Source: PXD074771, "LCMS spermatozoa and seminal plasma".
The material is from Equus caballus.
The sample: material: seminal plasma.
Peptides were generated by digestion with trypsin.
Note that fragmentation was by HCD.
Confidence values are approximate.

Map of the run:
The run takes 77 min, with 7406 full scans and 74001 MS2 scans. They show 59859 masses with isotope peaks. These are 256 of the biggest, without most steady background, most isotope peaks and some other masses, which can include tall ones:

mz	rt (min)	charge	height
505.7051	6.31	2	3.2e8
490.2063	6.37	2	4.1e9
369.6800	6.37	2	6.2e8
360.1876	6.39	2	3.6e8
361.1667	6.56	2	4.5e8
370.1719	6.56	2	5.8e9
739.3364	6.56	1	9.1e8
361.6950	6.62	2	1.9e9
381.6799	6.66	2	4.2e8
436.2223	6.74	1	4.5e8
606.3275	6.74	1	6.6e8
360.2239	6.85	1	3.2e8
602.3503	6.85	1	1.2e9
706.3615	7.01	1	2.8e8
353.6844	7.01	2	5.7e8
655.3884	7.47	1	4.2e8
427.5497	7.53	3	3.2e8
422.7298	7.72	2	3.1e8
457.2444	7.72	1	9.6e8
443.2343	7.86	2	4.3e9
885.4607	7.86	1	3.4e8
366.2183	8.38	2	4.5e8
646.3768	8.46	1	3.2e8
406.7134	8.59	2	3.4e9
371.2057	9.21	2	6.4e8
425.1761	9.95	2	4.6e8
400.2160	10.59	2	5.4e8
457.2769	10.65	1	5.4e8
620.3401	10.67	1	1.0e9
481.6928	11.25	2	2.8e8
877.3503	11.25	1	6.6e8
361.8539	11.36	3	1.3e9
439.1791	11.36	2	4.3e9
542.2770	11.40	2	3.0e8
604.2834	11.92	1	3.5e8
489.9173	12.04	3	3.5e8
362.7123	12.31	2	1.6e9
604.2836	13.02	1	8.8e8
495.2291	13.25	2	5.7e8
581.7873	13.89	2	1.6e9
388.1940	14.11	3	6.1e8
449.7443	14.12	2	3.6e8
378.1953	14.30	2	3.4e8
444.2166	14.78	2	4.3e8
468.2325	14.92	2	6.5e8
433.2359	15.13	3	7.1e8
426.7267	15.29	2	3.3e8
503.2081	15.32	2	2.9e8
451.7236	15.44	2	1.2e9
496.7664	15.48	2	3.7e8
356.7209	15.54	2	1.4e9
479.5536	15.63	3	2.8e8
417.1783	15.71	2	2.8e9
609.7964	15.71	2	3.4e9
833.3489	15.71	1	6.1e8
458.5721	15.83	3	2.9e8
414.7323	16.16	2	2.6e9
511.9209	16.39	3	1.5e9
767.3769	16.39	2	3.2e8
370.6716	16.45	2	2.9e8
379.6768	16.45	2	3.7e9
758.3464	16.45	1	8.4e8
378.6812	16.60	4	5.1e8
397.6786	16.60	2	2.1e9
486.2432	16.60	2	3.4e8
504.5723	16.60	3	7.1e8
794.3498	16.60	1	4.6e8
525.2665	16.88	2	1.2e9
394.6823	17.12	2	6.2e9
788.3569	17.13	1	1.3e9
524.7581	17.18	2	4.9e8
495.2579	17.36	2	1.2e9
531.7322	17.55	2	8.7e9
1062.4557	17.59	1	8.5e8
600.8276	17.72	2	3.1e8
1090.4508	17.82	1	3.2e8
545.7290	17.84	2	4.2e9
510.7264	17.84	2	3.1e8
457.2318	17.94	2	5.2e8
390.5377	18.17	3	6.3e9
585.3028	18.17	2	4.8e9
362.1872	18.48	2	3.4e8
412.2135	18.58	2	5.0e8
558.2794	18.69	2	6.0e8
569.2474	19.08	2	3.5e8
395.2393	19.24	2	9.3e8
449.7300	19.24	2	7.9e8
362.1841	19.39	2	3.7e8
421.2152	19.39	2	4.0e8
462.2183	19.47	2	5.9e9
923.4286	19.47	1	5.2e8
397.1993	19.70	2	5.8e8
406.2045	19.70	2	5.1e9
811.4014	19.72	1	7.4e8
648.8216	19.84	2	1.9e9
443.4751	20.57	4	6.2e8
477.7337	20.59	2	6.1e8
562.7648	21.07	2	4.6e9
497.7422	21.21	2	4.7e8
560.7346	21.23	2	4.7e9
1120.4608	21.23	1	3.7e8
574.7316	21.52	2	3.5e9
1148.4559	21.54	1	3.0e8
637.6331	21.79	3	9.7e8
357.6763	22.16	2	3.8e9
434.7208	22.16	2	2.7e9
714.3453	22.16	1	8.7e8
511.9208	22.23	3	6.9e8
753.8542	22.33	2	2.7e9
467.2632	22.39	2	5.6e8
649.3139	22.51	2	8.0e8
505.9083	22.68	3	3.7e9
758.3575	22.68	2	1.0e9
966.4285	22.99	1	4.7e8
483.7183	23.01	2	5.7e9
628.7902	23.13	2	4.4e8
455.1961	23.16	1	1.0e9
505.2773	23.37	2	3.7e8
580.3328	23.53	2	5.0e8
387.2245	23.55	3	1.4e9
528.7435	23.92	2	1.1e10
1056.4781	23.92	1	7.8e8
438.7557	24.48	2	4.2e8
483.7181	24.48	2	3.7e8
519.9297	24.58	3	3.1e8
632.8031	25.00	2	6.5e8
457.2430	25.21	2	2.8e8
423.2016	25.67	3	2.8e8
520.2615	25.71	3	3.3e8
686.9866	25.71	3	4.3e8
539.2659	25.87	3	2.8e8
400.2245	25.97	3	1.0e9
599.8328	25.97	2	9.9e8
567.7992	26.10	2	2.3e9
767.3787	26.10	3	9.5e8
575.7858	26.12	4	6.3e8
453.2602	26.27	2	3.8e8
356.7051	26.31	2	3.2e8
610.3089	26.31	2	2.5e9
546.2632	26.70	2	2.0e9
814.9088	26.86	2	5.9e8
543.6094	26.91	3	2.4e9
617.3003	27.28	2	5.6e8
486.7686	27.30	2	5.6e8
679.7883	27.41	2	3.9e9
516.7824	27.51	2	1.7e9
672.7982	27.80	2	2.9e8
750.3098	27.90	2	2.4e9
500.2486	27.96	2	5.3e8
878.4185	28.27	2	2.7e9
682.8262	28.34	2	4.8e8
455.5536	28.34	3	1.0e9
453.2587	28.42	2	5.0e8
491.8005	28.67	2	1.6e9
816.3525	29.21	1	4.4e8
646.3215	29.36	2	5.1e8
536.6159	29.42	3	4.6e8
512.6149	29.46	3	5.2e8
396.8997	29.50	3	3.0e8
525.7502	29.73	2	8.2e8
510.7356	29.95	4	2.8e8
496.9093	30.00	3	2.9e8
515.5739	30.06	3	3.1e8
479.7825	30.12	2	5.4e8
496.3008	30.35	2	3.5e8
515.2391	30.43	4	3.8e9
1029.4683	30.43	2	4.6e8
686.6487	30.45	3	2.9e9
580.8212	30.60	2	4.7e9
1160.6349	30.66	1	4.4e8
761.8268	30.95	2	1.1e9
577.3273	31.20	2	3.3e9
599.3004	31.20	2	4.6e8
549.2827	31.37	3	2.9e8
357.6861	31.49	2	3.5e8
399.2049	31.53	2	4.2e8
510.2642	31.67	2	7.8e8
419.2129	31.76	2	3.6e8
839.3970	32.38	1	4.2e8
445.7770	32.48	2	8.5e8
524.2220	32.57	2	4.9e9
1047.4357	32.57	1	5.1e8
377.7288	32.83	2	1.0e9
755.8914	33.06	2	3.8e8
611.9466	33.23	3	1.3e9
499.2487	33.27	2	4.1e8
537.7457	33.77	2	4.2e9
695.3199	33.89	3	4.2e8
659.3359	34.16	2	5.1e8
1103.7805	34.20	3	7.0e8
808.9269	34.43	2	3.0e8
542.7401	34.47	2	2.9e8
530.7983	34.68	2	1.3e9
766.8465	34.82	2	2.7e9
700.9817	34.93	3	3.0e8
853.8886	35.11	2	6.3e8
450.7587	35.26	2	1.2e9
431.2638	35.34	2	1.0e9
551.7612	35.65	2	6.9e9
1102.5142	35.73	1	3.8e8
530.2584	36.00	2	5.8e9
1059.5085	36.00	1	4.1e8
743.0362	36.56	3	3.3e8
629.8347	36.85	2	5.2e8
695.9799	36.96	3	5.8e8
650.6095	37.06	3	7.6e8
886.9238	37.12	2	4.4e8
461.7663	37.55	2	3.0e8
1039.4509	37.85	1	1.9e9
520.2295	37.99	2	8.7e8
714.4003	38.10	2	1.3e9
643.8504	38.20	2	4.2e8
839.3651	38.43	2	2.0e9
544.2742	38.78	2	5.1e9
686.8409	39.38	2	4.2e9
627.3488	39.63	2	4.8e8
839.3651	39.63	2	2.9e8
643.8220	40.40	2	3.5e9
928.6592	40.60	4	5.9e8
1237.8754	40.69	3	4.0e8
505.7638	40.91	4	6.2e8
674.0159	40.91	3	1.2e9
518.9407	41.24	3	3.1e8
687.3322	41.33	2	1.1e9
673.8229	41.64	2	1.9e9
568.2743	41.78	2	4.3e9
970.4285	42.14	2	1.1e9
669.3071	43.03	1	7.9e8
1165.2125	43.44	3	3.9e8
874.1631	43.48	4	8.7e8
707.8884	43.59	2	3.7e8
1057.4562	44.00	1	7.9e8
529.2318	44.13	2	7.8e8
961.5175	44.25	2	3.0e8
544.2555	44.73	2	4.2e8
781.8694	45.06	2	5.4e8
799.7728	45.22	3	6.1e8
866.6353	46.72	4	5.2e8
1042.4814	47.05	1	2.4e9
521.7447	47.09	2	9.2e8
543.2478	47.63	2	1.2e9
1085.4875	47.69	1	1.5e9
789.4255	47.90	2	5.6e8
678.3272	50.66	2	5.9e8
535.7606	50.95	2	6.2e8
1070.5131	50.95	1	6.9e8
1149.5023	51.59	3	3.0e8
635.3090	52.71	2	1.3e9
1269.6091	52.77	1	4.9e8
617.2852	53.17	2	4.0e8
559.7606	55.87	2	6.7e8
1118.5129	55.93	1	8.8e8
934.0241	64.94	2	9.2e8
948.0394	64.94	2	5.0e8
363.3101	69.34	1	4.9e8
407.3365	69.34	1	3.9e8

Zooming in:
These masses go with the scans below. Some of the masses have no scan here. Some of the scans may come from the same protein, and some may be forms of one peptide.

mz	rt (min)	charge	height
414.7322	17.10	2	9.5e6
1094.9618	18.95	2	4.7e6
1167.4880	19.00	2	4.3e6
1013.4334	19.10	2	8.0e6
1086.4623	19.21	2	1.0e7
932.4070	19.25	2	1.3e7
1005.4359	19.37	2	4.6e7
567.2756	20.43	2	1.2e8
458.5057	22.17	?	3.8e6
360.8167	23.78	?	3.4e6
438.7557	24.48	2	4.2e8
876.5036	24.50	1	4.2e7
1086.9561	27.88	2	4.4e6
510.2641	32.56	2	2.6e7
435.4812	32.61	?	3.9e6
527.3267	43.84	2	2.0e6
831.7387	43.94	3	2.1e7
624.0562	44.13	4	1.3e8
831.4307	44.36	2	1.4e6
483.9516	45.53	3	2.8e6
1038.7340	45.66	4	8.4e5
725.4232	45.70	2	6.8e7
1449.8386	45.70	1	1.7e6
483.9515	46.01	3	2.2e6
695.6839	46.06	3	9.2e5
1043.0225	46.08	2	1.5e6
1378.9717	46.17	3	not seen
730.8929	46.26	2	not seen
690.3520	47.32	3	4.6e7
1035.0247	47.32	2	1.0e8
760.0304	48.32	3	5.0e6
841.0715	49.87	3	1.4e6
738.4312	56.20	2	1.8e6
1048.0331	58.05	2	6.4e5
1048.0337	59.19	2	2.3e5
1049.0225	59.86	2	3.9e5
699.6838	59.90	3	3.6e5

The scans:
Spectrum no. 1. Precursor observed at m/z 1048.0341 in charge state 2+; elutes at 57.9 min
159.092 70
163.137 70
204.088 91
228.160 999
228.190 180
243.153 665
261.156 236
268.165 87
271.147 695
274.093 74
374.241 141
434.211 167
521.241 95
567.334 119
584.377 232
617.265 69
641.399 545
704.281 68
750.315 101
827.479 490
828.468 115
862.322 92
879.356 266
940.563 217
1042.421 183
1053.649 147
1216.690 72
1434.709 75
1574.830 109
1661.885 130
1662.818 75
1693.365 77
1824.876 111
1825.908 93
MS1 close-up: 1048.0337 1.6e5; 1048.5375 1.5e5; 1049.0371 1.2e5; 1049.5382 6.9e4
Ion assignments: 261.156 = y2; 374.241 = y3; 584.377 = y5; 641.399 = y6; 827.479 = y7; 940.563 = y8; 1053.649 = y9; 1574.830 = y13; 271.147 = b2; 434.211 = b3; 521.241 = b4; 750.315 = b6; 879.356 = b7; 1042.421 = b8; 862.322 = b7-NH3; 243.153 = a2; 268.165 = int(GPL); 159.092 = imm(W)
Shortlist:
1. [Delta:H(2)C(2)]-MLYSNDEYLIWGPLINK | 90%

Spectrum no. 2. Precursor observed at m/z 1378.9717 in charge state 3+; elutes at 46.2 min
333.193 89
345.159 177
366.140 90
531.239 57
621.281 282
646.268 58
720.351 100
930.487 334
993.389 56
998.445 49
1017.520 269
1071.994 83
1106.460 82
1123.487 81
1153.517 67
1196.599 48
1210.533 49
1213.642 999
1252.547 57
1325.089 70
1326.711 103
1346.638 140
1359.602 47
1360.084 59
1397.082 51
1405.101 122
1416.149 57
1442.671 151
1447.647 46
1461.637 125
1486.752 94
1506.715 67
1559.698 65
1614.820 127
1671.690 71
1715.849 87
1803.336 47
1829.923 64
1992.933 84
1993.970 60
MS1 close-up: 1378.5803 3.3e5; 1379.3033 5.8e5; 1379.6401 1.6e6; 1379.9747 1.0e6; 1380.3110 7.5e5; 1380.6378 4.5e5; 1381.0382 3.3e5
Ion assignments: 333.193 = y2; 621.281 = y4; 720.351 = y5; 930.487 = y7; 1017.520 = y8; 1213.642 = y10; 1326.711 = y11; 1486.752 = y12; 1614.820 = y14; 1715.849 = y15; 1829.923 = y16; 1442.671 = y24++; 1506.715 = y25++; 345.159 = b3; 531.239 = b4; 646.268 = b5; 1123.487 = b9; 998.445 = b16++; 1071.994 = b17++; 1153.517 = b18++; 1210.533 = b19++; 1325.089 = b22++; 1405.101 = b23++; 1461.637 = b24++; 1559.698 = b26++; 1196.599 = y10-NH3; 993.389 = b8-NH3; 1106.460 = b9-NH3; 1252.547 = b20-NH3++
Shortlist:
1. AC[Carbamidomethyl]LWDNSYLKPMEYSHFYNTGAC[Carbamidomethyl]IPVSPLVC[Carbamidomethyl]QWK | 99%

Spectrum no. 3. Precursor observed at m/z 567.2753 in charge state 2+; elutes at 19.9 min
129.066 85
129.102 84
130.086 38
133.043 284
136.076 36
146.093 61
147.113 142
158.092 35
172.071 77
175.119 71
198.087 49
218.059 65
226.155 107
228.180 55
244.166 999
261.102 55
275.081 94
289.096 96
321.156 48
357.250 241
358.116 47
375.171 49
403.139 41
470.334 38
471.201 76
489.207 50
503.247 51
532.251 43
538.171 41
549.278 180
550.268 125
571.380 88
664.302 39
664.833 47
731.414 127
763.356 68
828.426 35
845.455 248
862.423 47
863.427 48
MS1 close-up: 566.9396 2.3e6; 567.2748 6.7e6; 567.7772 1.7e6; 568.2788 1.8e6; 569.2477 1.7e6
Ion assignments: 147.113 = y1; 244.166 = y2; 357.250 = y3; 470.334 = y4; 571.380 = y5; 731.414 = y6; 845.455 = y7; 503.247 = y8++; 129.066 = b2; 289.096 = b3; 403.139 = b4; 129.102 = y1-H2O; 130.086 = y1-NH3; 226.155 = y2-H2O; 828.426 = y7-NH3; 261.102 = a3; 218.059 = int(GC[Carbamidomethyl]); 275.081 = int(C[Carbamidomethyl]N); 375.171 = int(C[Carbamidomethyl]TI); 133.043 = imm(C(cam))
Shortlist:
1. AGC[Carbamidomethyl]NC[Carbamidomethyl]TILPK | 99%

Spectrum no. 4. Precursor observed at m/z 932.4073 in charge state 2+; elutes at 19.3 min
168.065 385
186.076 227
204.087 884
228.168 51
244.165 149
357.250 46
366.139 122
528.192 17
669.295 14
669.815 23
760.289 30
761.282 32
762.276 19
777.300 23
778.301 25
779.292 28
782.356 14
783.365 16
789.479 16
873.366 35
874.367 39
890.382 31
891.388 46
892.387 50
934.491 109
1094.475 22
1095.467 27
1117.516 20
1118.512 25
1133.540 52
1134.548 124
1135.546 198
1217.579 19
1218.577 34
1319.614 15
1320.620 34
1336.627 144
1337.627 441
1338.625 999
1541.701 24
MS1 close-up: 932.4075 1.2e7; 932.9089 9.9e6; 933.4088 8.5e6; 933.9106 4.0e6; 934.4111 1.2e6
Ion assignments: 244.165 = y2; 357.250 = y3; 777.300 = b7; 890.382 = b8; 760.289 = b7-NH3; 873.366 = b8-NH3; 168.065 = ox HexNAc-2H2O; 186.076 = ox HexNAc-H2O; 204.087 = ox HexNAc; 366.139 = ox HexHexNAc; 528.192 = ox Hex2HexNAc; 1133.540 = Y0; 1336.627 = Y1; 874.367 = b8-NH3 M+1
Shortlist:
1. AGC[Carbamidomethyl]N[Glycan:HexNAc2Hex2]C[Carbamidomethyl]TILPK | 90%

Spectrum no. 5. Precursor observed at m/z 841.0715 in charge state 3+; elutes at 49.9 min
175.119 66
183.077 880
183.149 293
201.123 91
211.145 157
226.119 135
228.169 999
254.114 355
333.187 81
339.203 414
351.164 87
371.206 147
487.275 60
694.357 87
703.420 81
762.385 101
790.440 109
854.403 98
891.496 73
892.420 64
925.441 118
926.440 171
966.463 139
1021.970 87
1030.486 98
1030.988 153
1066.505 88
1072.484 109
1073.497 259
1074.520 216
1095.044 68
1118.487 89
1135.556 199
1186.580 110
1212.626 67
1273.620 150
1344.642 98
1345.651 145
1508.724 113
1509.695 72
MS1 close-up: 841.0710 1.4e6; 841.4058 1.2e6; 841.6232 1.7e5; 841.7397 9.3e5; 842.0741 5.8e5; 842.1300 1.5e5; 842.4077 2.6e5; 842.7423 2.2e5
Ion assignments: 371.206 = y3; 694.357 = y6; 854.403 = y7; 925.441 = y8; 1072.484 = y9; 183.077 = b2; 254.114 = b3; 351.164 = b4; 226.119 = a3; 339.203 = int(PLQ); 762.385 = int(PLQFFE)
Shortlist:
1. [Formyl]-GPAPLQFFEYASIFAC[Carbamidomethyl]SHVHSK | 40%

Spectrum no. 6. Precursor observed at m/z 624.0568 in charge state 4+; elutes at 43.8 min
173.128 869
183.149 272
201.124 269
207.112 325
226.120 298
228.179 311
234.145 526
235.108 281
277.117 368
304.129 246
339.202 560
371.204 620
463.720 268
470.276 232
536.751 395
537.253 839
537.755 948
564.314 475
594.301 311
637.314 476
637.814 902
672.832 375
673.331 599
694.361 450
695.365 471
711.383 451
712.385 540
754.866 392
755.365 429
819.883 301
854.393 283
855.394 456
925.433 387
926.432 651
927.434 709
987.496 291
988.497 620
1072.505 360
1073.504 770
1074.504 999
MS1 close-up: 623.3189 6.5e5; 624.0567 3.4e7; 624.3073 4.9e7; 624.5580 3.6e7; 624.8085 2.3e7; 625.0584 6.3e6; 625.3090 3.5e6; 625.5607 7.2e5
Ion assignments: 234.145 = y2; 371.204 = y3; 470.276 = y4; 694.361 = y6; 854.393 = y7; 925.433 = y8; 1072.505 = y9; 536.751 = y9++; 226.120 = b3; 564.314 = b6; 711.383 = b7; 987.496 = b9; 339.202 = int(PLQ)
Shortlist:
1. GPAPLQFFEYASIFAC[Carbamidomethyl]SHVHSK | 99%

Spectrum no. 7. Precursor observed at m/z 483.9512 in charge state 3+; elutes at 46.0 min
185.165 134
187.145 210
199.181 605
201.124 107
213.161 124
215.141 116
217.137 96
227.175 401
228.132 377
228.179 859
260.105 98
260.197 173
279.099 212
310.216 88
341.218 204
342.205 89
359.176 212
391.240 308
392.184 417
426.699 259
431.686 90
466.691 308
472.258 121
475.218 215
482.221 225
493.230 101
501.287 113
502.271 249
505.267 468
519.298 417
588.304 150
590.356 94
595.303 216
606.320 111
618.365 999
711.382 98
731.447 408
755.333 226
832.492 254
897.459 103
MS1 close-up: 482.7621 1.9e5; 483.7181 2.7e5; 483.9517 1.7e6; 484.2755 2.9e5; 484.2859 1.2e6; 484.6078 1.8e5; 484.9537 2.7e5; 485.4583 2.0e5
Ion assignments: 260.197 = y2; 391.240 = y3; 519.298 = y4; 618.365 = y5; 731.447 = y6; 227.175 = b2; 505.267 = b4; 832.492 = b7; 501.287 = y4-H2O; 502.271 = y4-NH3; 199.181 = a2; 185.165 = int(IV-CO); 187.145 = int(IT-CO); 213.161 = int(IV); 215.141 = int(IT); 260.105 = int(QM); 279.099 = int(YD); 341.218 = int(IVQ); 359.176 = int(VQM); 392.184 = int(LYD); 472.258 = int(IVQM); 493.230 = int(YDIT)
Shortlist:
1. LLYDITIVQMIK | 99%

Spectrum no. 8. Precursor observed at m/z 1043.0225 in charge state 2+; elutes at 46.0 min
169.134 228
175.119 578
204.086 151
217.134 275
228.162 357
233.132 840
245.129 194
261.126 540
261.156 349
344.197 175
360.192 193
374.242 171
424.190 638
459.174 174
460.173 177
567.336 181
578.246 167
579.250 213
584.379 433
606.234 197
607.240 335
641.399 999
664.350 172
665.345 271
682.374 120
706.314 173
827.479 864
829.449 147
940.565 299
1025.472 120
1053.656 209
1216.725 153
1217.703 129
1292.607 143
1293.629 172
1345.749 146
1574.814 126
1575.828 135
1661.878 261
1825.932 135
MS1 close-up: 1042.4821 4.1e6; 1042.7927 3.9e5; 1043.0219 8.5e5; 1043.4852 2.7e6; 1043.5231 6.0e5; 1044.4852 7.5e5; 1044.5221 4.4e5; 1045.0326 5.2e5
Compared with scan 1, this peptide measures about 10.02 Da lighter. Recurring here: that scan's y2, y3, y5, y6, y7, y8, y9 and y13. Moved by the same mass: scan 1's b2 to 261.126, b3 to 424.190.
Ion assignments: 261.156 = y2; 374.242 = y3; 584.379 = y5; 641.399 = y6; 827.479 = y7; 940.565 = y8; 1053.656 = y9; 1216.725 = y10; 1345.749 = y11; 1574.814 = y13; 1661.878 = y14; 261.126 = b2; 424.190 = b3; 360.192 = b3-CH4SO; 233.132 = a2; 1575.828 = y13 M+1
Shortlist:
1. M[Oxidation]LYSNDEYLIWGPLINK | 99%

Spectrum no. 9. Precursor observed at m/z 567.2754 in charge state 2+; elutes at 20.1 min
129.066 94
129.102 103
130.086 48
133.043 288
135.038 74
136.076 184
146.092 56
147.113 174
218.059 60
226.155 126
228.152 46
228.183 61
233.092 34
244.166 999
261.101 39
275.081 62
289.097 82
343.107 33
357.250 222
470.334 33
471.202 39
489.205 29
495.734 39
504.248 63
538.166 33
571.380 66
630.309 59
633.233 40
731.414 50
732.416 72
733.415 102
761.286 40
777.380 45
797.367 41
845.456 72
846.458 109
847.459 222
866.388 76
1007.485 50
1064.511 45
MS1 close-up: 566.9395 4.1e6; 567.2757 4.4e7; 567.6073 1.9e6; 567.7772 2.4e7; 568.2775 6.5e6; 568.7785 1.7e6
Same precursor as scan 3 and at about the same time. Recurring here: scan 3's b3, y1, y2, y3, y4, y5, y6 and y7.
Ion assignments: 147.113 = y1; 244.166 = y2; 357.250 = y3; 470.334 = y4; 571.380 = y5; 731.414 = y6; 845.456 = y7; 129.066 = b2; 289.097 = b3; 129.102 = y1-H2O; 130.086 = y1-NH3; 226.155 = y2-H2O; 261.101 = a3; 218.059 = int(GC[Carbamidomethyl]); 275.081 = int(C[Carbamidomethyl]N); 133.043 = imm(C(cam))
Shortlist:
1. AGC[Carbamidomethyl]NC[Carbamidomethyl]TILPK | 99%

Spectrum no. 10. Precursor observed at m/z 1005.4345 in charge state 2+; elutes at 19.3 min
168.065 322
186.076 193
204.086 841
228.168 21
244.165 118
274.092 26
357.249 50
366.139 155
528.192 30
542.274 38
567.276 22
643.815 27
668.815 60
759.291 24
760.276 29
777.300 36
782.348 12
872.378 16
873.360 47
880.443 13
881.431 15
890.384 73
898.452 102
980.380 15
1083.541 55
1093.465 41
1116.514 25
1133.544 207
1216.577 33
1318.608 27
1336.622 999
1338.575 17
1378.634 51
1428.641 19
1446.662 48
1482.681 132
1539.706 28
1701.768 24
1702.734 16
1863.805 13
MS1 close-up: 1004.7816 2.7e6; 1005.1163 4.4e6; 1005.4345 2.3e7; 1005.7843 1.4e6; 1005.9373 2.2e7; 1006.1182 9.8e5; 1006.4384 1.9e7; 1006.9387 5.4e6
Ion assignments: 244.165 = y2; 357.249 = y3; 777.300 = b7; 890.384 = b8; 759.291 = b7-H2O; 760.276 = b7-NH3; 872.378 = b8-H2O; 873.360 = b8-NH3; 168.065 = ox HexNAc-2H2O; 186.076 = ox HexNAc-H2O; 204.086 = ox HexNAc; 366.139 = ox HexHexNAc; 528.192 = ox Hex2HexNAc; 567.276 = Y0++; 668.815 = Y1++; 1133.544 = Y0; 1336.622 = Y1; 1482.681 = Y1+Fuc; 1539.706 = Y2; 1701.768 = Y3; 1863.805 = Y4
Shortlist:
1. AGC[Carbamidomethyl]N[Glycan:HexNAc2Hex2Fuc1]C[Carbamidomethyl]TILPK | 90%

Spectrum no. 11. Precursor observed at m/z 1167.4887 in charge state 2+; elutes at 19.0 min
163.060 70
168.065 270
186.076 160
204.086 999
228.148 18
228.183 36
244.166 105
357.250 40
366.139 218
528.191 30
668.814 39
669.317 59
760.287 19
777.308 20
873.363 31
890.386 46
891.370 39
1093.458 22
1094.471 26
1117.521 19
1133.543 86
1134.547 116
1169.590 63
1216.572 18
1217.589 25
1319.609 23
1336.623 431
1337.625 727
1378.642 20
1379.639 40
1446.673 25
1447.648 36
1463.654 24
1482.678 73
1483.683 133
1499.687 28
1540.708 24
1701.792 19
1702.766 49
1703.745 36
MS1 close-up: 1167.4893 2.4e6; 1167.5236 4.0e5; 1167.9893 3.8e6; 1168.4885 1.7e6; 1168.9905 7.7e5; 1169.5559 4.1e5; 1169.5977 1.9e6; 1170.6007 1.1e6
Ion assignments: 244.166 = y2; 357.250 = y3; 777.308 = b7; 890.386 = b8; 760.287 = b7-NH3; 873.363 = b8-NH3; 168.065 = ox HexNAc-2H2O; 186.076 = ox HexNAc-H2O; 204.086 = ox HexNAc; 366.139 = ox HexHexNAc; 528.191 = ox Hex2HexNAc; 668.814 = Y1++; 1133.543 = Y0; 1336.623 = Y1; 1482.678 = Y1+Fuc; 669.317 = Y1++ M+1; 1134.547 = Y0 M+1
Shortlist:
1. AGC[Carbamidomethyl]N[Glycan:HexNAc2Hex4Fuc1]C[Carbamidomethyl]TILPK | 90%

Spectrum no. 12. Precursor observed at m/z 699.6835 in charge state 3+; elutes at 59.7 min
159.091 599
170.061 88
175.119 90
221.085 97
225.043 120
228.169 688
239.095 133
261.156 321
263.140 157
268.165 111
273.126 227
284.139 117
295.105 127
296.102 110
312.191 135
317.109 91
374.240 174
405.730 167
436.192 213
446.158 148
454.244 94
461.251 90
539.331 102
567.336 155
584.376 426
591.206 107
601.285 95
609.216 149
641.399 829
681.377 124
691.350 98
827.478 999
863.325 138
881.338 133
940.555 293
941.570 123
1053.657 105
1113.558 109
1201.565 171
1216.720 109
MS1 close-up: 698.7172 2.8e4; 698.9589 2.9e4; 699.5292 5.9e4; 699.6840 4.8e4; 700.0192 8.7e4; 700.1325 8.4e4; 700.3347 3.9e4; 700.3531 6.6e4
Compared with scan 1, the neutral mass is about 1.98 Da heavier. Shared peaks include that scan's y2, y3, y5, y6, y7, y8 and y9. Shifted by that mass: that scan's b2 to 273.126, b3 to 436.192, b7 to 881.338.
Ion assignments: 261.156 = y2; 374.240 = y3; 584.376 = y5; 641.399 = y6; 827.478 = y7; 940.555 = y8; 1053.657 = y9; 1216.720 = y10; 273.126 = b2; 436.192 = b3; 881.338 = b7; 405.730 = y7-NH3++; 863.325 = b7-H2O; 268.165 = int(GPL); 317.109 = int(SND); 454.244 = int(IWGP); 159.091 = imm(W)
Shortlist:
1. [Formyl]-MLYSNDEYLIWGPLINK | 85%

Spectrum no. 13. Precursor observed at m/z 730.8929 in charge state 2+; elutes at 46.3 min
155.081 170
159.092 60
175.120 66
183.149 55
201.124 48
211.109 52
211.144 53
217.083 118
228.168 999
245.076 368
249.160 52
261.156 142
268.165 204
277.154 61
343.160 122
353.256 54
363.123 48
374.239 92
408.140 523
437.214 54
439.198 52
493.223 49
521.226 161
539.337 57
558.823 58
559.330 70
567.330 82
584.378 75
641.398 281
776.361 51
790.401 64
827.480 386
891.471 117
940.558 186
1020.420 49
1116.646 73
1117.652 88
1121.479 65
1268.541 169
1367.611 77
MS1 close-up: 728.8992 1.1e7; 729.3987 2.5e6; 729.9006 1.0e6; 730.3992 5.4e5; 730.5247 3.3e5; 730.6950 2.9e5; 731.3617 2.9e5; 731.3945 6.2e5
Against scan 8, the neutral mass is about 624.26 Da lighter. The peaks in common include scan 8's y2, y3, y5, y6, y7 and y8.
Ion assignments: 261.156 = y2; 374.239 = y3; 584.378 = y5; 641.398 = y6; 827.480 = y7; 940.558 = y8; 245.076 = b2; 408.140 = b3; 521.226 = b4; 217.083 = a2; 155.081 = int(GP); 183.149 = int(PL-CO); 211.144 = int(PL); 249.160 = int(YL-CO); 268.165 = int(GPL); 277.154 = int(YL); 159.092 = imm(W)
Shortlist:
1. DEYLIWGPLINK | 99%

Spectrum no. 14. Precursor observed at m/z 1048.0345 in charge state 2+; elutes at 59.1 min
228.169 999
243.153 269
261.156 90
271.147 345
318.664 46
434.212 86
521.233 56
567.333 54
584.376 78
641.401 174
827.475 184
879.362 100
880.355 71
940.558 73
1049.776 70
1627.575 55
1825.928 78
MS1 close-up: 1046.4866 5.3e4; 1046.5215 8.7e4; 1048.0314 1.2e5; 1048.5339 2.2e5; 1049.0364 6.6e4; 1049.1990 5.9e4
Same precursor as scan 1. Recurring here: that scan's b3, b4, b7, y2, y5, y6, y7 and y8.
Ion assignments: 261.156 = y2; 584.376 = y5; 641.401 = y6; 827.475 = y7; 940.558 = y8; 271.147 = b2; 434.212 = b3; 521.233 = b4; 879.362 = b7; 243.153 = a2
Shortlist:
1. [Delta:H(2)C(2)]-MLYSNDEYLIWGPLINK | 85%

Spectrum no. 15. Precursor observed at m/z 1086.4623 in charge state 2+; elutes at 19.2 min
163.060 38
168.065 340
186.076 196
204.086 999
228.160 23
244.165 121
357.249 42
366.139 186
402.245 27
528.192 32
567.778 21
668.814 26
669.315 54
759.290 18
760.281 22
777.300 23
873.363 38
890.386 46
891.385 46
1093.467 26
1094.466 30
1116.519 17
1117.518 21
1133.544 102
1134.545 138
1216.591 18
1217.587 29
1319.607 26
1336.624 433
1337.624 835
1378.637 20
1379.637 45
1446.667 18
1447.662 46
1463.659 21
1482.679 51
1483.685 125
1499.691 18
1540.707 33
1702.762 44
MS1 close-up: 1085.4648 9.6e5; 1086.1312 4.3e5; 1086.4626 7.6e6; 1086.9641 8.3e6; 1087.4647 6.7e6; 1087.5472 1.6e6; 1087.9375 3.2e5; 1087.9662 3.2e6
Ion assignments: 244.165 = y2; 357.249 = y3; 777.300 = b7; 890.386 = b8; 759.290 = b7-H2O; 760.281 = b7-NH3; 873.363 = b8-NH3; 168.065 = ox HexNAc-2H2O; 186.076 = ox HexNAc-H2O; 204.086 = ox HexNAc; 366.139 = ox HexHexNAc; 528.192 = ox Hex2HexNAc; 668.814 = Y1++; 1133.544 = Y0; 1336.624 = Y1; 1482.679 = Y1+Fuc; 891.385 = b8 M+1; 1134.545 = Y0 M+1
Shortlist:
1. AGC[Carbamidomethyl]N[Glycan:HexNAc2Hex3Fuc1]C[Carbamidomethyl]TILPK | 90%

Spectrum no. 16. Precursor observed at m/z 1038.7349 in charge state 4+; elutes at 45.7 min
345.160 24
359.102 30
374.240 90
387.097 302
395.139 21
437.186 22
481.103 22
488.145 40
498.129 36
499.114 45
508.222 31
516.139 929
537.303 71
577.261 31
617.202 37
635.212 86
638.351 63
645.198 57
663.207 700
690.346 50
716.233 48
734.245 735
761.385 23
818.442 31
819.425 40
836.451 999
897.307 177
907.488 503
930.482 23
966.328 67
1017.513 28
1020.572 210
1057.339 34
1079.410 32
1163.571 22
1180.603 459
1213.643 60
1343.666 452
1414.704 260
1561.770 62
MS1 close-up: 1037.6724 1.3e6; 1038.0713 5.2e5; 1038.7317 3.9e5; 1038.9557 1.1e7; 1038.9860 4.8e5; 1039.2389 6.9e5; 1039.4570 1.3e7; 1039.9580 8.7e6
Ion assignments: 930.482 = y7; 1017.513 = y8; 1213.643 = y10; 345.160 = b3
Shortlist:
1. AC[Carbamidomethyl]LWDNSYLKPM[Oxidation]EYSHFYNTGAC[Carbamidomethyl]IPVSPLVC[Carbamidomethyl]QWK isolated at M+1 | 40%
2. AC[Carbamidomethyl]LW[Oxidation]DNSYLKPMEYSHFYNTGAC[Carbamidomethyl]IPVSPLVC[Carbamidomethyl]QWK isolated at M+1 | 10%
Same sequence; the site is what is uncertain.

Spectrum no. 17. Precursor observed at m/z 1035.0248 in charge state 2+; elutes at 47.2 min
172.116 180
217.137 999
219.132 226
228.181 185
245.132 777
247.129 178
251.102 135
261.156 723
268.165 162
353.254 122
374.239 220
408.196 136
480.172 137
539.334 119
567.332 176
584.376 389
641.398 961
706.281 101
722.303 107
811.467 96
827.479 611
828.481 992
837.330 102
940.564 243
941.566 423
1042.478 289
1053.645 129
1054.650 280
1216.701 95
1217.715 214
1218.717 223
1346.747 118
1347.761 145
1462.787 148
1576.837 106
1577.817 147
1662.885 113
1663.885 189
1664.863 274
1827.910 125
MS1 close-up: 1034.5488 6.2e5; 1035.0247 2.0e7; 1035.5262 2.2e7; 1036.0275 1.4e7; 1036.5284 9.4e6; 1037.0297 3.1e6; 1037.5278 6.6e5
Relative to scan 8, this peptide measures about 16.00 Da lighter. The peaks in common include scan 8's y2, y3, y5, y6, y7, y8, y9 and y10. Moved by the same mass: that scan's b2 to 245.132, b3 to 408.196.
Ion assignments: 261.156 = y2; 374.239 = y3; 584.376 = y5; 641.398 = y6; 827.479 = y7; 940.564 = y8; 1053.645 = y9; 1216.701 = y10; 245.132 = b2; 408.196 = b3; 706.281 = b6-H2O; 217.137 = a2; 251.102 = int(YS); 268.165 = int(GPL); 480.172 = int(YSND)
Shortlist:
1. MLYSNDEYLIWGPLINK | 99%

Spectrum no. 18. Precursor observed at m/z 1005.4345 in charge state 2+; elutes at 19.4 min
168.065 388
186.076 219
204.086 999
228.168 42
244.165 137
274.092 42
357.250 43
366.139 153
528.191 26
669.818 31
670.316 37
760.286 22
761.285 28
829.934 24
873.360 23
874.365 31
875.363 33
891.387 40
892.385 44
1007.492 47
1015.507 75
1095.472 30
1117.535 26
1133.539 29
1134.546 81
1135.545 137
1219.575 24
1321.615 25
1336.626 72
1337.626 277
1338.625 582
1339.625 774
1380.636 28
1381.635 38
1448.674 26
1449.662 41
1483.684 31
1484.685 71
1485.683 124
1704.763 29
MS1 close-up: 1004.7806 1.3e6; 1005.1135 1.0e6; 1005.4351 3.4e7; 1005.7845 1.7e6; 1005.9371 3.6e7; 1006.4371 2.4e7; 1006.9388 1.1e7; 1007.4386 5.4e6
Ion assignments: 244.165 = y2; 357.250 = y3; 760.286 = b7-NH3; 873.360 = b8-NH3; 168.065 = ox HexNAc-2H2O; 186.076 = ox HexNAc-H2O; 204.086 = ox HexNAc; 366.139 = ox HexHexNAc; 528.191 = ox Hex2HexNAc; 1133.539 = Y0; 1336.626 = Y1
Shortlist:
1. AGC[Carbamidomethyl]NC[Carbamidomethyl]TILPK, glycosylated (about 876 Da of glycan, composition uncertain) | 90%

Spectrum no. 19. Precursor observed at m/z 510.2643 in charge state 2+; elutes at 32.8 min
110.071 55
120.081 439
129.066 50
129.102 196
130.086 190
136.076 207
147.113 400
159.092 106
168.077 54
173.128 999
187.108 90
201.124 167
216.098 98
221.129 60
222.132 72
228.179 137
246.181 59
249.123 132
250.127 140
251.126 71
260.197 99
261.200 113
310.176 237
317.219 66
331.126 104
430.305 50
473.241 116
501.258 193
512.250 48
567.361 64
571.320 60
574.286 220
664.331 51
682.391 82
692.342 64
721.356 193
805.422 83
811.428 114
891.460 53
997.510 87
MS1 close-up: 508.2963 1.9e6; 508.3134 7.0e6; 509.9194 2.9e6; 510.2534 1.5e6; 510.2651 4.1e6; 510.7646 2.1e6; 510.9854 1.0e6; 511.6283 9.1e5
Ion assignments: 147.113 = y1; 310.176 = y2; 473.241 = y3; 574.286 = y4; 721.356 = y5; 891.460 = y7; 129.102 = y1-H2O; 130.086 = y1-NH3; 168.077 = b2-H2O; 692.342 = b6-H2O; 501.258 = parent-H2O++; 221.129 = int(FT-CO); 249.123 = int(FT); 120.081 = imm(F); 136.076 = imm(Y)
Shortlist:
1. QGLFTYYK | 99%
Probable co-eluting peptide: SLTNDWEDHLAVK (3+), giving 201.124 = b2; 246.181 = y2; 317.219 = y3; 430.305 = y4; 567.361 = y5; 682.391 = y6; 811.428 = y7; 997.510 = y8

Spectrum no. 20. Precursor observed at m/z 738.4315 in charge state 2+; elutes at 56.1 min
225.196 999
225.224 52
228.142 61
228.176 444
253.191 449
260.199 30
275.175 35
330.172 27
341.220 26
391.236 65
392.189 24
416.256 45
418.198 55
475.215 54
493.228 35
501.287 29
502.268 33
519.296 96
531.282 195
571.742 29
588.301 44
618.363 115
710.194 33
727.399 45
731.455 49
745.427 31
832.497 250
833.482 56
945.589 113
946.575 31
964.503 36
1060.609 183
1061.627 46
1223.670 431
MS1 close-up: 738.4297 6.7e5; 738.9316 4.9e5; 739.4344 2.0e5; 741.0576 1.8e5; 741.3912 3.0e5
Against scan 7, this peptide measures about 26.02 Da heavier. Recurring here: that scan's y2, y3, y4, y5 and y6. Shifted by that mass: that scan's b2 to 253.191, b4 to 531.282.
Ion assignments: 260.199 = y2; 391.236 = y3; 519.296 = y4; 618.363 = y5; 731.455 = y6; 832.497 = y7; 945.589 = y8; 1060.609 = y9; 1223.670 = y10; 253.191 = b2; 416.256 = b3; 531.282 = b4; 745.427 = b6; 501.287 = y4-H2O; 502.268 = y4-NH3; 727.399 = b6-H2O; 225.196 = a2; 341.220 = int(IVQ); 493.228 = int(YDIT)
Shortlist:
1. [Delta:H(2)C(2)]-LLYDITIVQMIK | 85%

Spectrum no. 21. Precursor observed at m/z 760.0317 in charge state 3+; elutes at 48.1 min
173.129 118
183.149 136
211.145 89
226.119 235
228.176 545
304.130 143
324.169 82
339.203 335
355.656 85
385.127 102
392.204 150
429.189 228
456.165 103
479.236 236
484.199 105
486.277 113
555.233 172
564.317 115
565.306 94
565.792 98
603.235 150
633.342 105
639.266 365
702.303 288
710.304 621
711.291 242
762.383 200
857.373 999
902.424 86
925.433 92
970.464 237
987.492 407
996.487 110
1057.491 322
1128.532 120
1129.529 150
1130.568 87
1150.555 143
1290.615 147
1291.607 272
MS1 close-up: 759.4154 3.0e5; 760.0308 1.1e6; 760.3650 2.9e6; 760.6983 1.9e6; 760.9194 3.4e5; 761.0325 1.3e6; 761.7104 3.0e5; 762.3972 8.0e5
Against scan 6, this peptide measures about 215.12 Da lighter. The peaks in common include that scan's b3, b6 and b9. Shifted by that mass, divided by the ion's charge: scan 6's y6 to 479.236 (y4 here), y7 to 639.266 (y5 here), y8 to 710.304 (y6 here), y9 to 857.373 (y7 here), y9++ to 429.189 (y7++ here).
Ion assignments: 392.204 = y3; 479.236 = y4; 639.266 = y5; 710.304 = y6; 355.656 = y6++; 857.373 = y7; 429.189 = y7++; 970.464 = y8; 1057.491 = y9; 1128.532 = y10; 1291.607 = y11; 226.119 = b3; 564.317 = b6; 987.492 = b9; 1150.555 = b10; 1290.615 = b12-H2O; 183.149 = int(PL-CO); 211.145 = int(PL); 324.169 = int(SHV); 339.203 = int(PLQ); 385.127 = int(C[Carbamidomethyl]SH); 456.165 = int(AC[Carbamidomethyl]SH); 484.199 = int(C[Carbamidomethyl]SHV); 633.342 = int(PLQFF); 762.383 = int(PLQFFE); 1129.529 = y10 M+1
Shortlist:
1. GPAPLQFFEYASIFAC[Carbamidomethyl]SHVH | 99%

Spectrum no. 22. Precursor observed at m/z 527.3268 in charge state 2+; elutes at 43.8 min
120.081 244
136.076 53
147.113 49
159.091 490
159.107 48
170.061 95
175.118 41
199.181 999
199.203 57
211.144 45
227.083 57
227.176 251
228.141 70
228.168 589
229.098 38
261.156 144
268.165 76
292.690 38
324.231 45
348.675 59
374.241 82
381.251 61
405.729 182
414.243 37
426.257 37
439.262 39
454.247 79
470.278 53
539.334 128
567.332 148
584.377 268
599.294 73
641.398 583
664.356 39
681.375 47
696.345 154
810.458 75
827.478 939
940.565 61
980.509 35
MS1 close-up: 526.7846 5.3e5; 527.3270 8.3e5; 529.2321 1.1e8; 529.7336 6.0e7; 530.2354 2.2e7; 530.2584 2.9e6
Compared with scan 13, the neutral mass is about 407.13 Da lighter. Shared peaks include scan 13's y2, y3, y5, y6, y7 and y8.
Ion assignments: 147.113 = y1; 261.156 = y2; 374.241 = y3; 584.377 = y5; 292.690 = y5++; 641.398 = y6; 827.478 = y7; 414.243 = y7++; 940.565 = y8; 227.176 = b2; 470.278 = b4; 567.332 = b5; 810.458 = y7-NH3; 405.729 = y7-NH3++; 199.181 = a2; 539.334 = a5; 211.144 = int(PL); 268.165 = int(GPL); 324.231 = int(PLI); 381.251 = int(GPLI); 454.247 = int(IWGP); 159.091 = imm(W)
Shortlist:
1. LIWGPLINK | 99%

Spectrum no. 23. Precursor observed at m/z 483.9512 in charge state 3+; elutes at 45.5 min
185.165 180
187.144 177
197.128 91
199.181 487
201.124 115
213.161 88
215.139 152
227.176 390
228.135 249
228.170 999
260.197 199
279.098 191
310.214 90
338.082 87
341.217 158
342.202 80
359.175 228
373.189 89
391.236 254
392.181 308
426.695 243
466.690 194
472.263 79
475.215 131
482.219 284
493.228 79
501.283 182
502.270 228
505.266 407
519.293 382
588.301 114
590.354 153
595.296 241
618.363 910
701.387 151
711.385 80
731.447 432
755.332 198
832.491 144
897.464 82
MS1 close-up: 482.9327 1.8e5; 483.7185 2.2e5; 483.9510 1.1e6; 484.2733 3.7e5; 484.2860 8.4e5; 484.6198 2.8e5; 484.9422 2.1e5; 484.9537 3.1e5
The same precursor as scan 7. Shared peaks include that scan's b2, b4, y2, y3, y4, y5 and y6.
Ion assignments: 260.197 = y2; 391.236 = y3; 519.293 = y4; 618.363 = y5; 731.447 = y6; 227.176 = b2; 505.266 = b4; 501.283 = y4-H2O; 502.270 = y4-NH3; 701.387 = b6-H2O; 199.181 = a2; 185.165 = int(IV-CO); 187.144 = int(IT-CO); 197.128 = int(IT-H2O); 213.161 = int(IV); 215.139 = int(IT); 228.135 = int(VQ); 279.098 = int(YD); 341.217 = int(IVQ); 359.175 = int(VQM); 373.189 = int(QMI); 392.181 = int(LYD); 493.228 = int(YDIT)
Shortlist:
1. LLYDITIVQMIK | 99%

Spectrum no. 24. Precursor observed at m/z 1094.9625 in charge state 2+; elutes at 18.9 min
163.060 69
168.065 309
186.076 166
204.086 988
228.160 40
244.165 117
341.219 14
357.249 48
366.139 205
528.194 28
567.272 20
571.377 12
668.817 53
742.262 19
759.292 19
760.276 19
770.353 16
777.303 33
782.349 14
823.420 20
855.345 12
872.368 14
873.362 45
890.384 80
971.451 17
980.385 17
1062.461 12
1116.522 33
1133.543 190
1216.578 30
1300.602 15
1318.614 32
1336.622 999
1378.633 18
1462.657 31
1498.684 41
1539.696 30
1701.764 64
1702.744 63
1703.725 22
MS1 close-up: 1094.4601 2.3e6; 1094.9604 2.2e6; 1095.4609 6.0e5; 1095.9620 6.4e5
Ion assignments: 244.165 = y2; 357.249 = y3; 571.377 = y5; 777.303 = b7; 890.384 = b8; 759.292 = b7-H2O; 760.276 = b7-NH3; 872.368 = b8-H2O; 873.362 = b8-NH3; 168.065 = ox HexNAc-2H2O; 186.076 = ox HexNAc-H2O; 204.086 = ox HexNAc; 366.139 = ox HexHexNAc; 528.194 = ox Hex2HexNAc; 567.272 = Y0++; 668.817 = Y1++; 770.353 = Y2++; 1133.543 = Y0; 1336.622 = Y1; 1539.696 = Y2; 1701.764 = Y3
Shortlist:
1. AGC[Carbamidomethyl]N[Glycan:HexNAc2Hex4]C[Carbamidomethyl]TILPK isolated at M+1 | 90%

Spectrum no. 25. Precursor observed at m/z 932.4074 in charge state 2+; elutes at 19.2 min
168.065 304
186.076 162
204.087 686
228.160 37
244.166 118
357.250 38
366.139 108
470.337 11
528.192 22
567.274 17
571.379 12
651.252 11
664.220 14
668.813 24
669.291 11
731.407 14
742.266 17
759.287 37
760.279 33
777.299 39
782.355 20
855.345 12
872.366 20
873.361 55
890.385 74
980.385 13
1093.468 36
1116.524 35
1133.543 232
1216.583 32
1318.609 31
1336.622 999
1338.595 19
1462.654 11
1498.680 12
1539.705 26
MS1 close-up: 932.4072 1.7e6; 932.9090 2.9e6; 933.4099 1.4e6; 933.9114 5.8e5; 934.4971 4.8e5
Ion assignments: 244.166 = y2; 357.250 = y3; 470.337 = y4; 571.379 = y5; 731.407 = y6; 664.220 = b6; 777.299 = b7; 890.385 = b8; 759.287 = b7-H2O; 760.279 = b7-NH3; 872.366 = b8-H2O; 873.361 = b8-NH3; 168.065 = ox HexNAc-2H2O; 186.076 = ox HexNAc-H2O; 204.087 = ox HexNAc; 366.139 = ox HexHexNAc; 528.192 = ox Hex2HexNAc; 567.274 = Y0++; 668.813 = Y1++; 1133.543 = Y0; 1336.622 = Y1; 1539.705 = Y2
Shortlist:
1. AGC[Carbamidomethyl]N[Glycan:HexNAc2Hex2]C[Carbamidomethyl]TILPK | 90%

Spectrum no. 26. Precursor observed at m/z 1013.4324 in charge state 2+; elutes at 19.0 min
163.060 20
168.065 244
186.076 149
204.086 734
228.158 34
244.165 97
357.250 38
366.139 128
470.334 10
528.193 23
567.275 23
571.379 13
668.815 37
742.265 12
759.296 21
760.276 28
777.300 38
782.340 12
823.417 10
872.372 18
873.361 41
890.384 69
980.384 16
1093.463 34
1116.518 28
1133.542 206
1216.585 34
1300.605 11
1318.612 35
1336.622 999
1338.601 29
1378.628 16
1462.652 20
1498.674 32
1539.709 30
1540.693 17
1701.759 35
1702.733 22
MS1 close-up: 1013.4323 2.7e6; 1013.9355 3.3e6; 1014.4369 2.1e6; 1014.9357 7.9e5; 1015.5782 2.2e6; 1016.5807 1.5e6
Ion assignments: 244.165 = y2; 357.250 = y3; 470.334 = y4; 571.379 = y5; 777.300 = b7; 890.384 = b8; 759.296 = b7-H2O; 760.276 = b7-NH3; 872.372 = b8-H2O; 873.361 = b8-NH3; 168.065 = ox HexNAc-2H2O; 186.076 = ox HexNAc-H2O; 204.086 = ox HexNAc; 366.139 = ox HexHexNAc; 528.193 = ox Hex2HexNAc; 567.275 = Y0++; 668.815 = Y1++; 1133.542 = Y0; 1336.622 = Y1; 1539.709 = Y2; 1701.759 = Y3
Shortlist:
1. AGC[Carbamidomethyl]N[Glycan:HexNAc2Hex3]C[Carbamidomethyl]TILPK | 90%

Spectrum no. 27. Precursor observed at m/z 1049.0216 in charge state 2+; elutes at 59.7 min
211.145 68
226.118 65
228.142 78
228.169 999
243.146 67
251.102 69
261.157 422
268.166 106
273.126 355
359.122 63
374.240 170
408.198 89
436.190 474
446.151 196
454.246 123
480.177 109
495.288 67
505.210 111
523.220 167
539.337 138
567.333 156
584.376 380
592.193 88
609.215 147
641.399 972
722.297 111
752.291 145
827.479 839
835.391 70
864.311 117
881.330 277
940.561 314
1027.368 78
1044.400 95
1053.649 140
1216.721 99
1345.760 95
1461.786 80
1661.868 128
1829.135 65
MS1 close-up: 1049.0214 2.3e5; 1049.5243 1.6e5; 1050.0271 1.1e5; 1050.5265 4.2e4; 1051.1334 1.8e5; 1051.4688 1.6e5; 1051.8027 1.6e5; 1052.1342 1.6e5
Same neutral mass as scan 12, in a different charge state and at about the same time. Recurring here: that scan's y2, y3, y5, y6, y7, y8, y9 and y10.
Ion assignments: 261.157 = y2; 374.240 = y3; 584.376 = y5; 641.399 = y6; 827.479 = y7; 940.561 = y8; 1053.649 = y9; 1216.721 = y10; 1345.760 = y11; 1661.868 = y14; 273.126 = b2; 436.190 = b3; 523.220 = b4; 752.291 = b6; 881.330 = b7; 1044.400 = b8; 243.146 = y2-H2O; 505.210 = b4-H2O; 864.311 = b7-NH3; 1027.368 = b8-NH3; 408.198 = a3; 211.145 = int(PL); 251.102 = int(YS); 268.166 = int(GPL); 359.122 = int(NDE); 446.151 = int(SNDE); 454.246 = int(IWGP); 480.177 = int(YSND)
Shortlist:
1. [Formyl]-MLYSNDEYLIWGPLINK | 85%

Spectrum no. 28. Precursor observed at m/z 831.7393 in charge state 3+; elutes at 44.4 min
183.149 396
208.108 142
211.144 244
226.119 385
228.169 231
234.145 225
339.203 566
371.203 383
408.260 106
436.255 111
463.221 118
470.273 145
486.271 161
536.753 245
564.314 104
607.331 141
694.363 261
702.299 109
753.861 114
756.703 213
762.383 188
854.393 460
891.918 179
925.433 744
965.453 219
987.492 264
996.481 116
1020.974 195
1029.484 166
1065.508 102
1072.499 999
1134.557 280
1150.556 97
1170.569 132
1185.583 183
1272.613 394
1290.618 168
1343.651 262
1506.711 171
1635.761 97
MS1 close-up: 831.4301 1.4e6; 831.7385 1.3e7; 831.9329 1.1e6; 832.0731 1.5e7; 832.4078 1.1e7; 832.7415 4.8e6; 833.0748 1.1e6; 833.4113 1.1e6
Same neutral mass as scan 6, in a different charge state. Recurring here: that scan's y2, y3, y4, y6, y7, y8, y9 and y9++.
Ion assignments: 234.145 = y2; 371.203 = y3; 470.273 = y4; 607.331 = y5; 694.363 = y6; 854.393 = y7; 925.433 = y8; 463.221 = y8++; 1072.499 = y9; 536.753 = y9++; 1185.583 = y10; 1272.613 = y11; 1343.651 = y12; 1506.711 = y13; 753.861 = y13++; 1635.761 = y14; 891.918 = y15++; 965.453 = y16++; 1029.484 = y17++; 1134.557 = y19++; 756.703 = y19+++; 226.119 = b3; 436.255 = b5; 564.314 = b6; 987.492 = b9; 1150.556 = b10; 1020.974 = y17-NH3++; 208.108 = b3-H2O; 1290.618 = b12-H2O; 408.260 = a5; 183.149 = int(PL-CO); 211.144 = int(PL); 339.203 = int(PLQ); 486.271 = int(PLQF); 762.383 = int(PLQFFE)
Shortlist:
1. GPAPLQFFEYASIFAC[Carbamidomethyl]SHVHSK | 99%

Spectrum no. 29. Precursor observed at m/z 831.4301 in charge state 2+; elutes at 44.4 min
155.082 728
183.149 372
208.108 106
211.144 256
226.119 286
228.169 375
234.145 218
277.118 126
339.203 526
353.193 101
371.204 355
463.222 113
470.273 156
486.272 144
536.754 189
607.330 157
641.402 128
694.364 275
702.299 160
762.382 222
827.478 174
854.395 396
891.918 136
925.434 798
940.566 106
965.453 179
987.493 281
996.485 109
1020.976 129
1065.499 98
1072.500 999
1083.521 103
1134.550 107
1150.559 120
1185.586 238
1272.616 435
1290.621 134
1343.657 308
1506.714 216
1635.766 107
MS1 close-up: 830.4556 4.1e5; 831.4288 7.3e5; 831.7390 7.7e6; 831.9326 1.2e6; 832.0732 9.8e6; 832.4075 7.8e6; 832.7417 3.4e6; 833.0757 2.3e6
Against scan 13, the neutral mass is about 201.07 Da heavier. The peaks in common include scan 13's y6, y7 and y8.
Ion assignments: 641.402 = y6; 827.478 = y7; 940.566 = y8
Shortlist:
1. SNDEYLIWGPLINK | 60%

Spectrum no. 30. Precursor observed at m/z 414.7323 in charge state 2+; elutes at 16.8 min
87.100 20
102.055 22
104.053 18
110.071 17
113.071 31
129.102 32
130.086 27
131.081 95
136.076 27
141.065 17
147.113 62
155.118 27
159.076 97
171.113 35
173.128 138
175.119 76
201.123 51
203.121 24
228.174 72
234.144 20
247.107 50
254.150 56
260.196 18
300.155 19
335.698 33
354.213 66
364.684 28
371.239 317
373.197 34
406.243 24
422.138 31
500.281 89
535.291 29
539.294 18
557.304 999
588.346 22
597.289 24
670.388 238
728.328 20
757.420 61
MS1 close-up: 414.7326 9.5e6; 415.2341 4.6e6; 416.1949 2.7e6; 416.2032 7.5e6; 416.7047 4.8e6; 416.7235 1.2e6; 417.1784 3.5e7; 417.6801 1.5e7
Ion assignments: 175.119 = y1; 371.239 = y3; 500.281 = y4; 557.304 = y5; 670.388 = y6; 335.698 = y6++; 757.420 = y7; 159.076 = b2; 354.213 = y3-NH3; 539.294 = y5-H2O; 141.065 = b2-H2O; 254.150 = b3-H2O; 131.081 = a2; 171.113 = int(IG); 173.128 = int(SI-CO); 201.123 = int(SI); 300.155 = int(IGE); 102.055 = imm(E)
Shortlist:
1. ASIGEPVR | 99%

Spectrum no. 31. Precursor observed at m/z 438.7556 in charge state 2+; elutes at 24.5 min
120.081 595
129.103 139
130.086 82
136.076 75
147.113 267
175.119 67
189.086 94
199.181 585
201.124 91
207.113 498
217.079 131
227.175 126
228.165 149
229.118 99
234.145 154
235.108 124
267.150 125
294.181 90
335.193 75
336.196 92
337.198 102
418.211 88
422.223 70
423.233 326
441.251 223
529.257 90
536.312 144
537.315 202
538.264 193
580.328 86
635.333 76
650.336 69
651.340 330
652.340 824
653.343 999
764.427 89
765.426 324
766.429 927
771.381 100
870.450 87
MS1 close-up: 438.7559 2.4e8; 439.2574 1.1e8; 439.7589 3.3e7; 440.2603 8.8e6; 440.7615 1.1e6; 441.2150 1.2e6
Ion assignments: 147.113 = y1; 234.145 = y2; 335.193 = y3; 422.223 = y4; 650.336 = y6; 227.175 = b2; 129.103 = y1-H2O; 130.086 = y1-NH3; 199.181 = a2
Shortlist:
1. ILDLSTSK | 99%

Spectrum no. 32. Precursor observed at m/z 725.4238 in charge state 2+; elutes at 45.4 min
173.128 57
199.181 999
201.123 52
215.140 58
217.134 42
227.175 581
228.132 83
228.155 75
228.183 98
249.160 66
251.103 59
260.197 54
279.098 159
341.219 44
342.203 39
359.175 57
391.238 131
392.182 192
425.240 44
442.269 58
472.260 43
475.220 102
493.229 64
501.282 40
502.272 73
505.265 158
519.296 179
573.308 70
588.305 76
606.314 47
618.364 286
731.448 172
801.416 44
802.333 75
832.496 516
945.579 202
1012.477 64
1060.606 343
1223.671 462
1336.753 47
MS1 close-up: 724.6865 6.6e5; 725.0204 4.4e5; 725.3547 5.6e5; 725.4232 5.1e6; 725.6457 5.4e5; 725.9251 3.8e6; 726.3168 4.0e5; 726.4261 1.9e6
The same neutral mass as scan 7, in a different charge state. Recurring here: that scan's b2, b4, y2, y3, y4, y5 and y6.
Ion assignments: 260.197 = y2; 391.238 = y3; 519.296 = y4; 618.364 = y5; 731.448 = y6; 945.579 = y8; 1060.606 = y9; 1223.671 = y10; 1336.753 = y11; 227.175 = b2; 505.265 = b4; 501.282 = y4-H2O; 502.272 = y4-NH3; 199.181 = a2; 215.140 = int(IT); 228.132 = int(VQ); 251.103 = int(YD-CO); 279.098 = int(YD); 341.219 = int(IVQ); 359.175 = int(VQM); 392.182 = int(LYD); 442.269 = int(TIVQ); 472.260 = int(IVQM); 493.229 = int(YDIT)
Shortlist:
1. LLYDITIVQMIK | 99%

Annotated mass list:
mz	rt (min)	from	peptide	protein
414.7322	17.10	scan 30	ASIGEPVR	Metalloproteinase inhibitor 2 (A0A3Q2H3B8)
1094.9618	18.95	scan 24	AGC[Carbamidomethyl]N[Glycan:HexNAc2Hex4]C[Carbamidomethyl]TILPK isolated at M+1	Metalloproteinase inhibitor 2 (A0A3Q2H3B8)
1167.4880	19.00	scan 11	AGC[Carbamidomethyl]N[Glycan:HexNAc2Hex4Fuc1]C[Carbamidomethyl]TILPK	Metalloproteinase inhibitor 2 (A0A3Q2H3B8)
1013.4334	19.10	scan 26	AGC[Carbamidomethyl]N[Glycan:HexNAc2Hex3]C[Carbamidomethyl]TILPK	Metalloproteinase inhibitor 2 (A0A3Q2H3B8)
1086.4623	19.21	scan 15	AGC[Carbamidomethyl]N[Glycan:HexNAc2Hex3Fuc1]C[Carbamidomethyl]TILPK	Metalloproteinase inhibitor 2 (A0A3Q2H3B8)
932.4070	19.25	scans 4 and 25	AGC[Carbamidomethyl]N[Glycan:HexNAc2Hex2]C[Carbamidomethyl]TILPK	Metalloproteinase inhibitor 2 (A0A3Q2H3B8)
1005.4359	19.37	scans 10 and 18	AGC[Carbamidomethyl]N[Glycan:HexNAc2Hex2Fuc1]C[Carbamidomethyl]TILPK	Metalloproteinase inhibitor 2 (A0A3Q2H3B8)
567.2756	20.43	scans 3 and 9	AGC[Carbamidomethyl]NC[Carbamidomethyl]TILPK	Metalloproteinase inhibitor 2 (A0A3Q2H3B8)
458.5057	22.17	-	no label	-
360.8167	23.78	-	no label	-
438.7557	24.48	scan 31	ILDLSTSK	Metalloproteinase inhibitor 2 (A0A3Q2H3B8)
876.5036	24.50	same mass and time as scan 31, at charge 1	ILDLSTSK	Metalloproteinase inhibitor 2 (A0A3Q2H3B8)
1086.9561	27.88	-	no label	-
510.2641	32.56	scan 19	QGLFTYYK	Metalloproteinase inhibitor 2 (A0A3Q2H3B8)
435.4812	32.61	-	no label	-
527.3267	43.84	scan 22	LIWGPLINK	Metalloproteinase inhibitor 2 (A0A3Q2H3B8)
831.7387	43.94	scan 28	GPAPLQFFEYASIFAC[Carbamidomethyl]SHVHSK	Metalloproteinase inhibitor 2 (A0A3Q2H3B8)
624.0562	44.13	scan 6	GPAPLQFFEYASIFAC[Carbamidomethyl]SHVHSK	Metalloproteinase inhibitor 2 (A0A3Q2H3B8)
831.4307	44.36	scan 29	SNDEYLIWGPLINK (uncertain)	Metalloproteinase inhibitor 2 (A0A3Q2H3B8), if the peptide is right
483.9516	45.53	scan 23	LLYDITIVQMIK	Metalloproteinase inhibitor 2 (A0A3Q2H3B8)
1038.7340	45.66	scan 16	AC[Carbamidomethyl]LWDNSYLKPM[Oxidation]EYSHFYNTGAC[Carbamidomethyl]IPVSPLVC[Carbamidomethyl]QWK isolated at M+1 (only a guess)	Metalloproteinase inhibitor 2 (A0A3Q2H3B8), if the peptide is right
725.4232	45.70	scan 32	LLYDITIVQMIK	Metalloproteinase inhibitor 2 (A0A3Q2H3B8)
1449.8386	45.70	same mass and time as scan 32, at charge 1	LLYDITIVQMIK	Metalloproteinase inhibitor 2 (A0A3Q2H3B8)
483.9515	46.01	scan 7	LLYDITIVQMIK	Metalloproteinase inhibitor 2 (A0A3Q2H3B8)
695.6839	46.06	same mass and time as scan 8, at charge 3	M[Oxidation]LYSNDEYLIWGPLINK	Metalloproteinase inhibitor 2 (A0A3Q2H3B8)
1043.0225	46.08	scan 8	M[Oxidation]LYSNDEYLIWGPLINK	Metalloproteinase inhibitor 2 (A0A3Q2H3B8)
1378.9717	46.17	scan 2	AC[Carbamidomethyl]LWDNSYLKPMEYSHFYNTGAC[Carbamidomethyl]IPVSPLVC[Carbamidomethyl]QWK	Metalloproteinase inhibitor 2 (A0A3Q2H3B8)
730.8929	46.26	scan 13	DEYLIWGPLINK	Metalloproteinase inhibitor 2 (A0A3Q2H3B8)
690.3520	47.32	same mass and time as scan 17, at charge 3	MLYSNDEYLIWGPLINK	Metalloproteinase inhibitor 2 (A0A3Q2H3B8)
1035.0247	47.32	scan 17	MLYSNDEYLIWGPLINK	Metalloproteinase inhibitor 2 (A0A3Q2H3B8)
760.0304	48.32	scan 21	GPAPLQFFEYASIFAC[Carbamidomethyl]SHVH	Metalloproteinase inhibitor 2 (A0A3Q2H3B8)
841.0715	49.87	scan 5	[Formyl]-GPAPLQFFEYASIFAC[Carbamidomethyl]SHVHSK (only a guess)	Metalloproteinase inhibitor 2 (A0A3Q2H3B8), if the peptide is right
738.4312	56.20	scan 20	[Delta:H(2)C(2)]-LLYDITIVQMIK	Metalloproteinase inhibitor 2 (A0A3Q2H3B8)
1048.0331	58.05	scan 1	[Delta:H(2)C(2)]-MLYSNDEYLIWGPLINK	Metalloproteinase inhibitor 2 (A0A3Q2H3B8)
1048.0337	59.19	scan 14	[Delta:H(2)C(2)]-MLYSNDEYLIWGPLINK	Metalloproteinase inhibitor 2 (A0A3Q2H3B8)
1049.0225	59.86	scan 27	[Formyl]-MLYSNDEYLIWGPLINK	Metalloproteinase inhibitor 2 (A0A3Q2H3B8)
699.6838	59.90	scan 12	[Formyl]-MLYSNDEYLIWGPLINK	Metalloproteinase inhibitor 2 (A0A3Q2H3B8)

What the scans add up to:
- Scans 1, 2, 3, 4, 6, 7, 8, 9, 10, 11, 12, 13, 14, 15, 17, 18, 19, 20, 21, 22, 23, 24, 25, 26, 27, 28, 30, 31 and 32: 11 peptides of Metalloproteinase inhibitor 2 (A0A3Q2H3B8). These scans cover residues 49-107, 129-146 and 150-191 of its 197 residues. Scans 5, 16 and 29 may belong here too.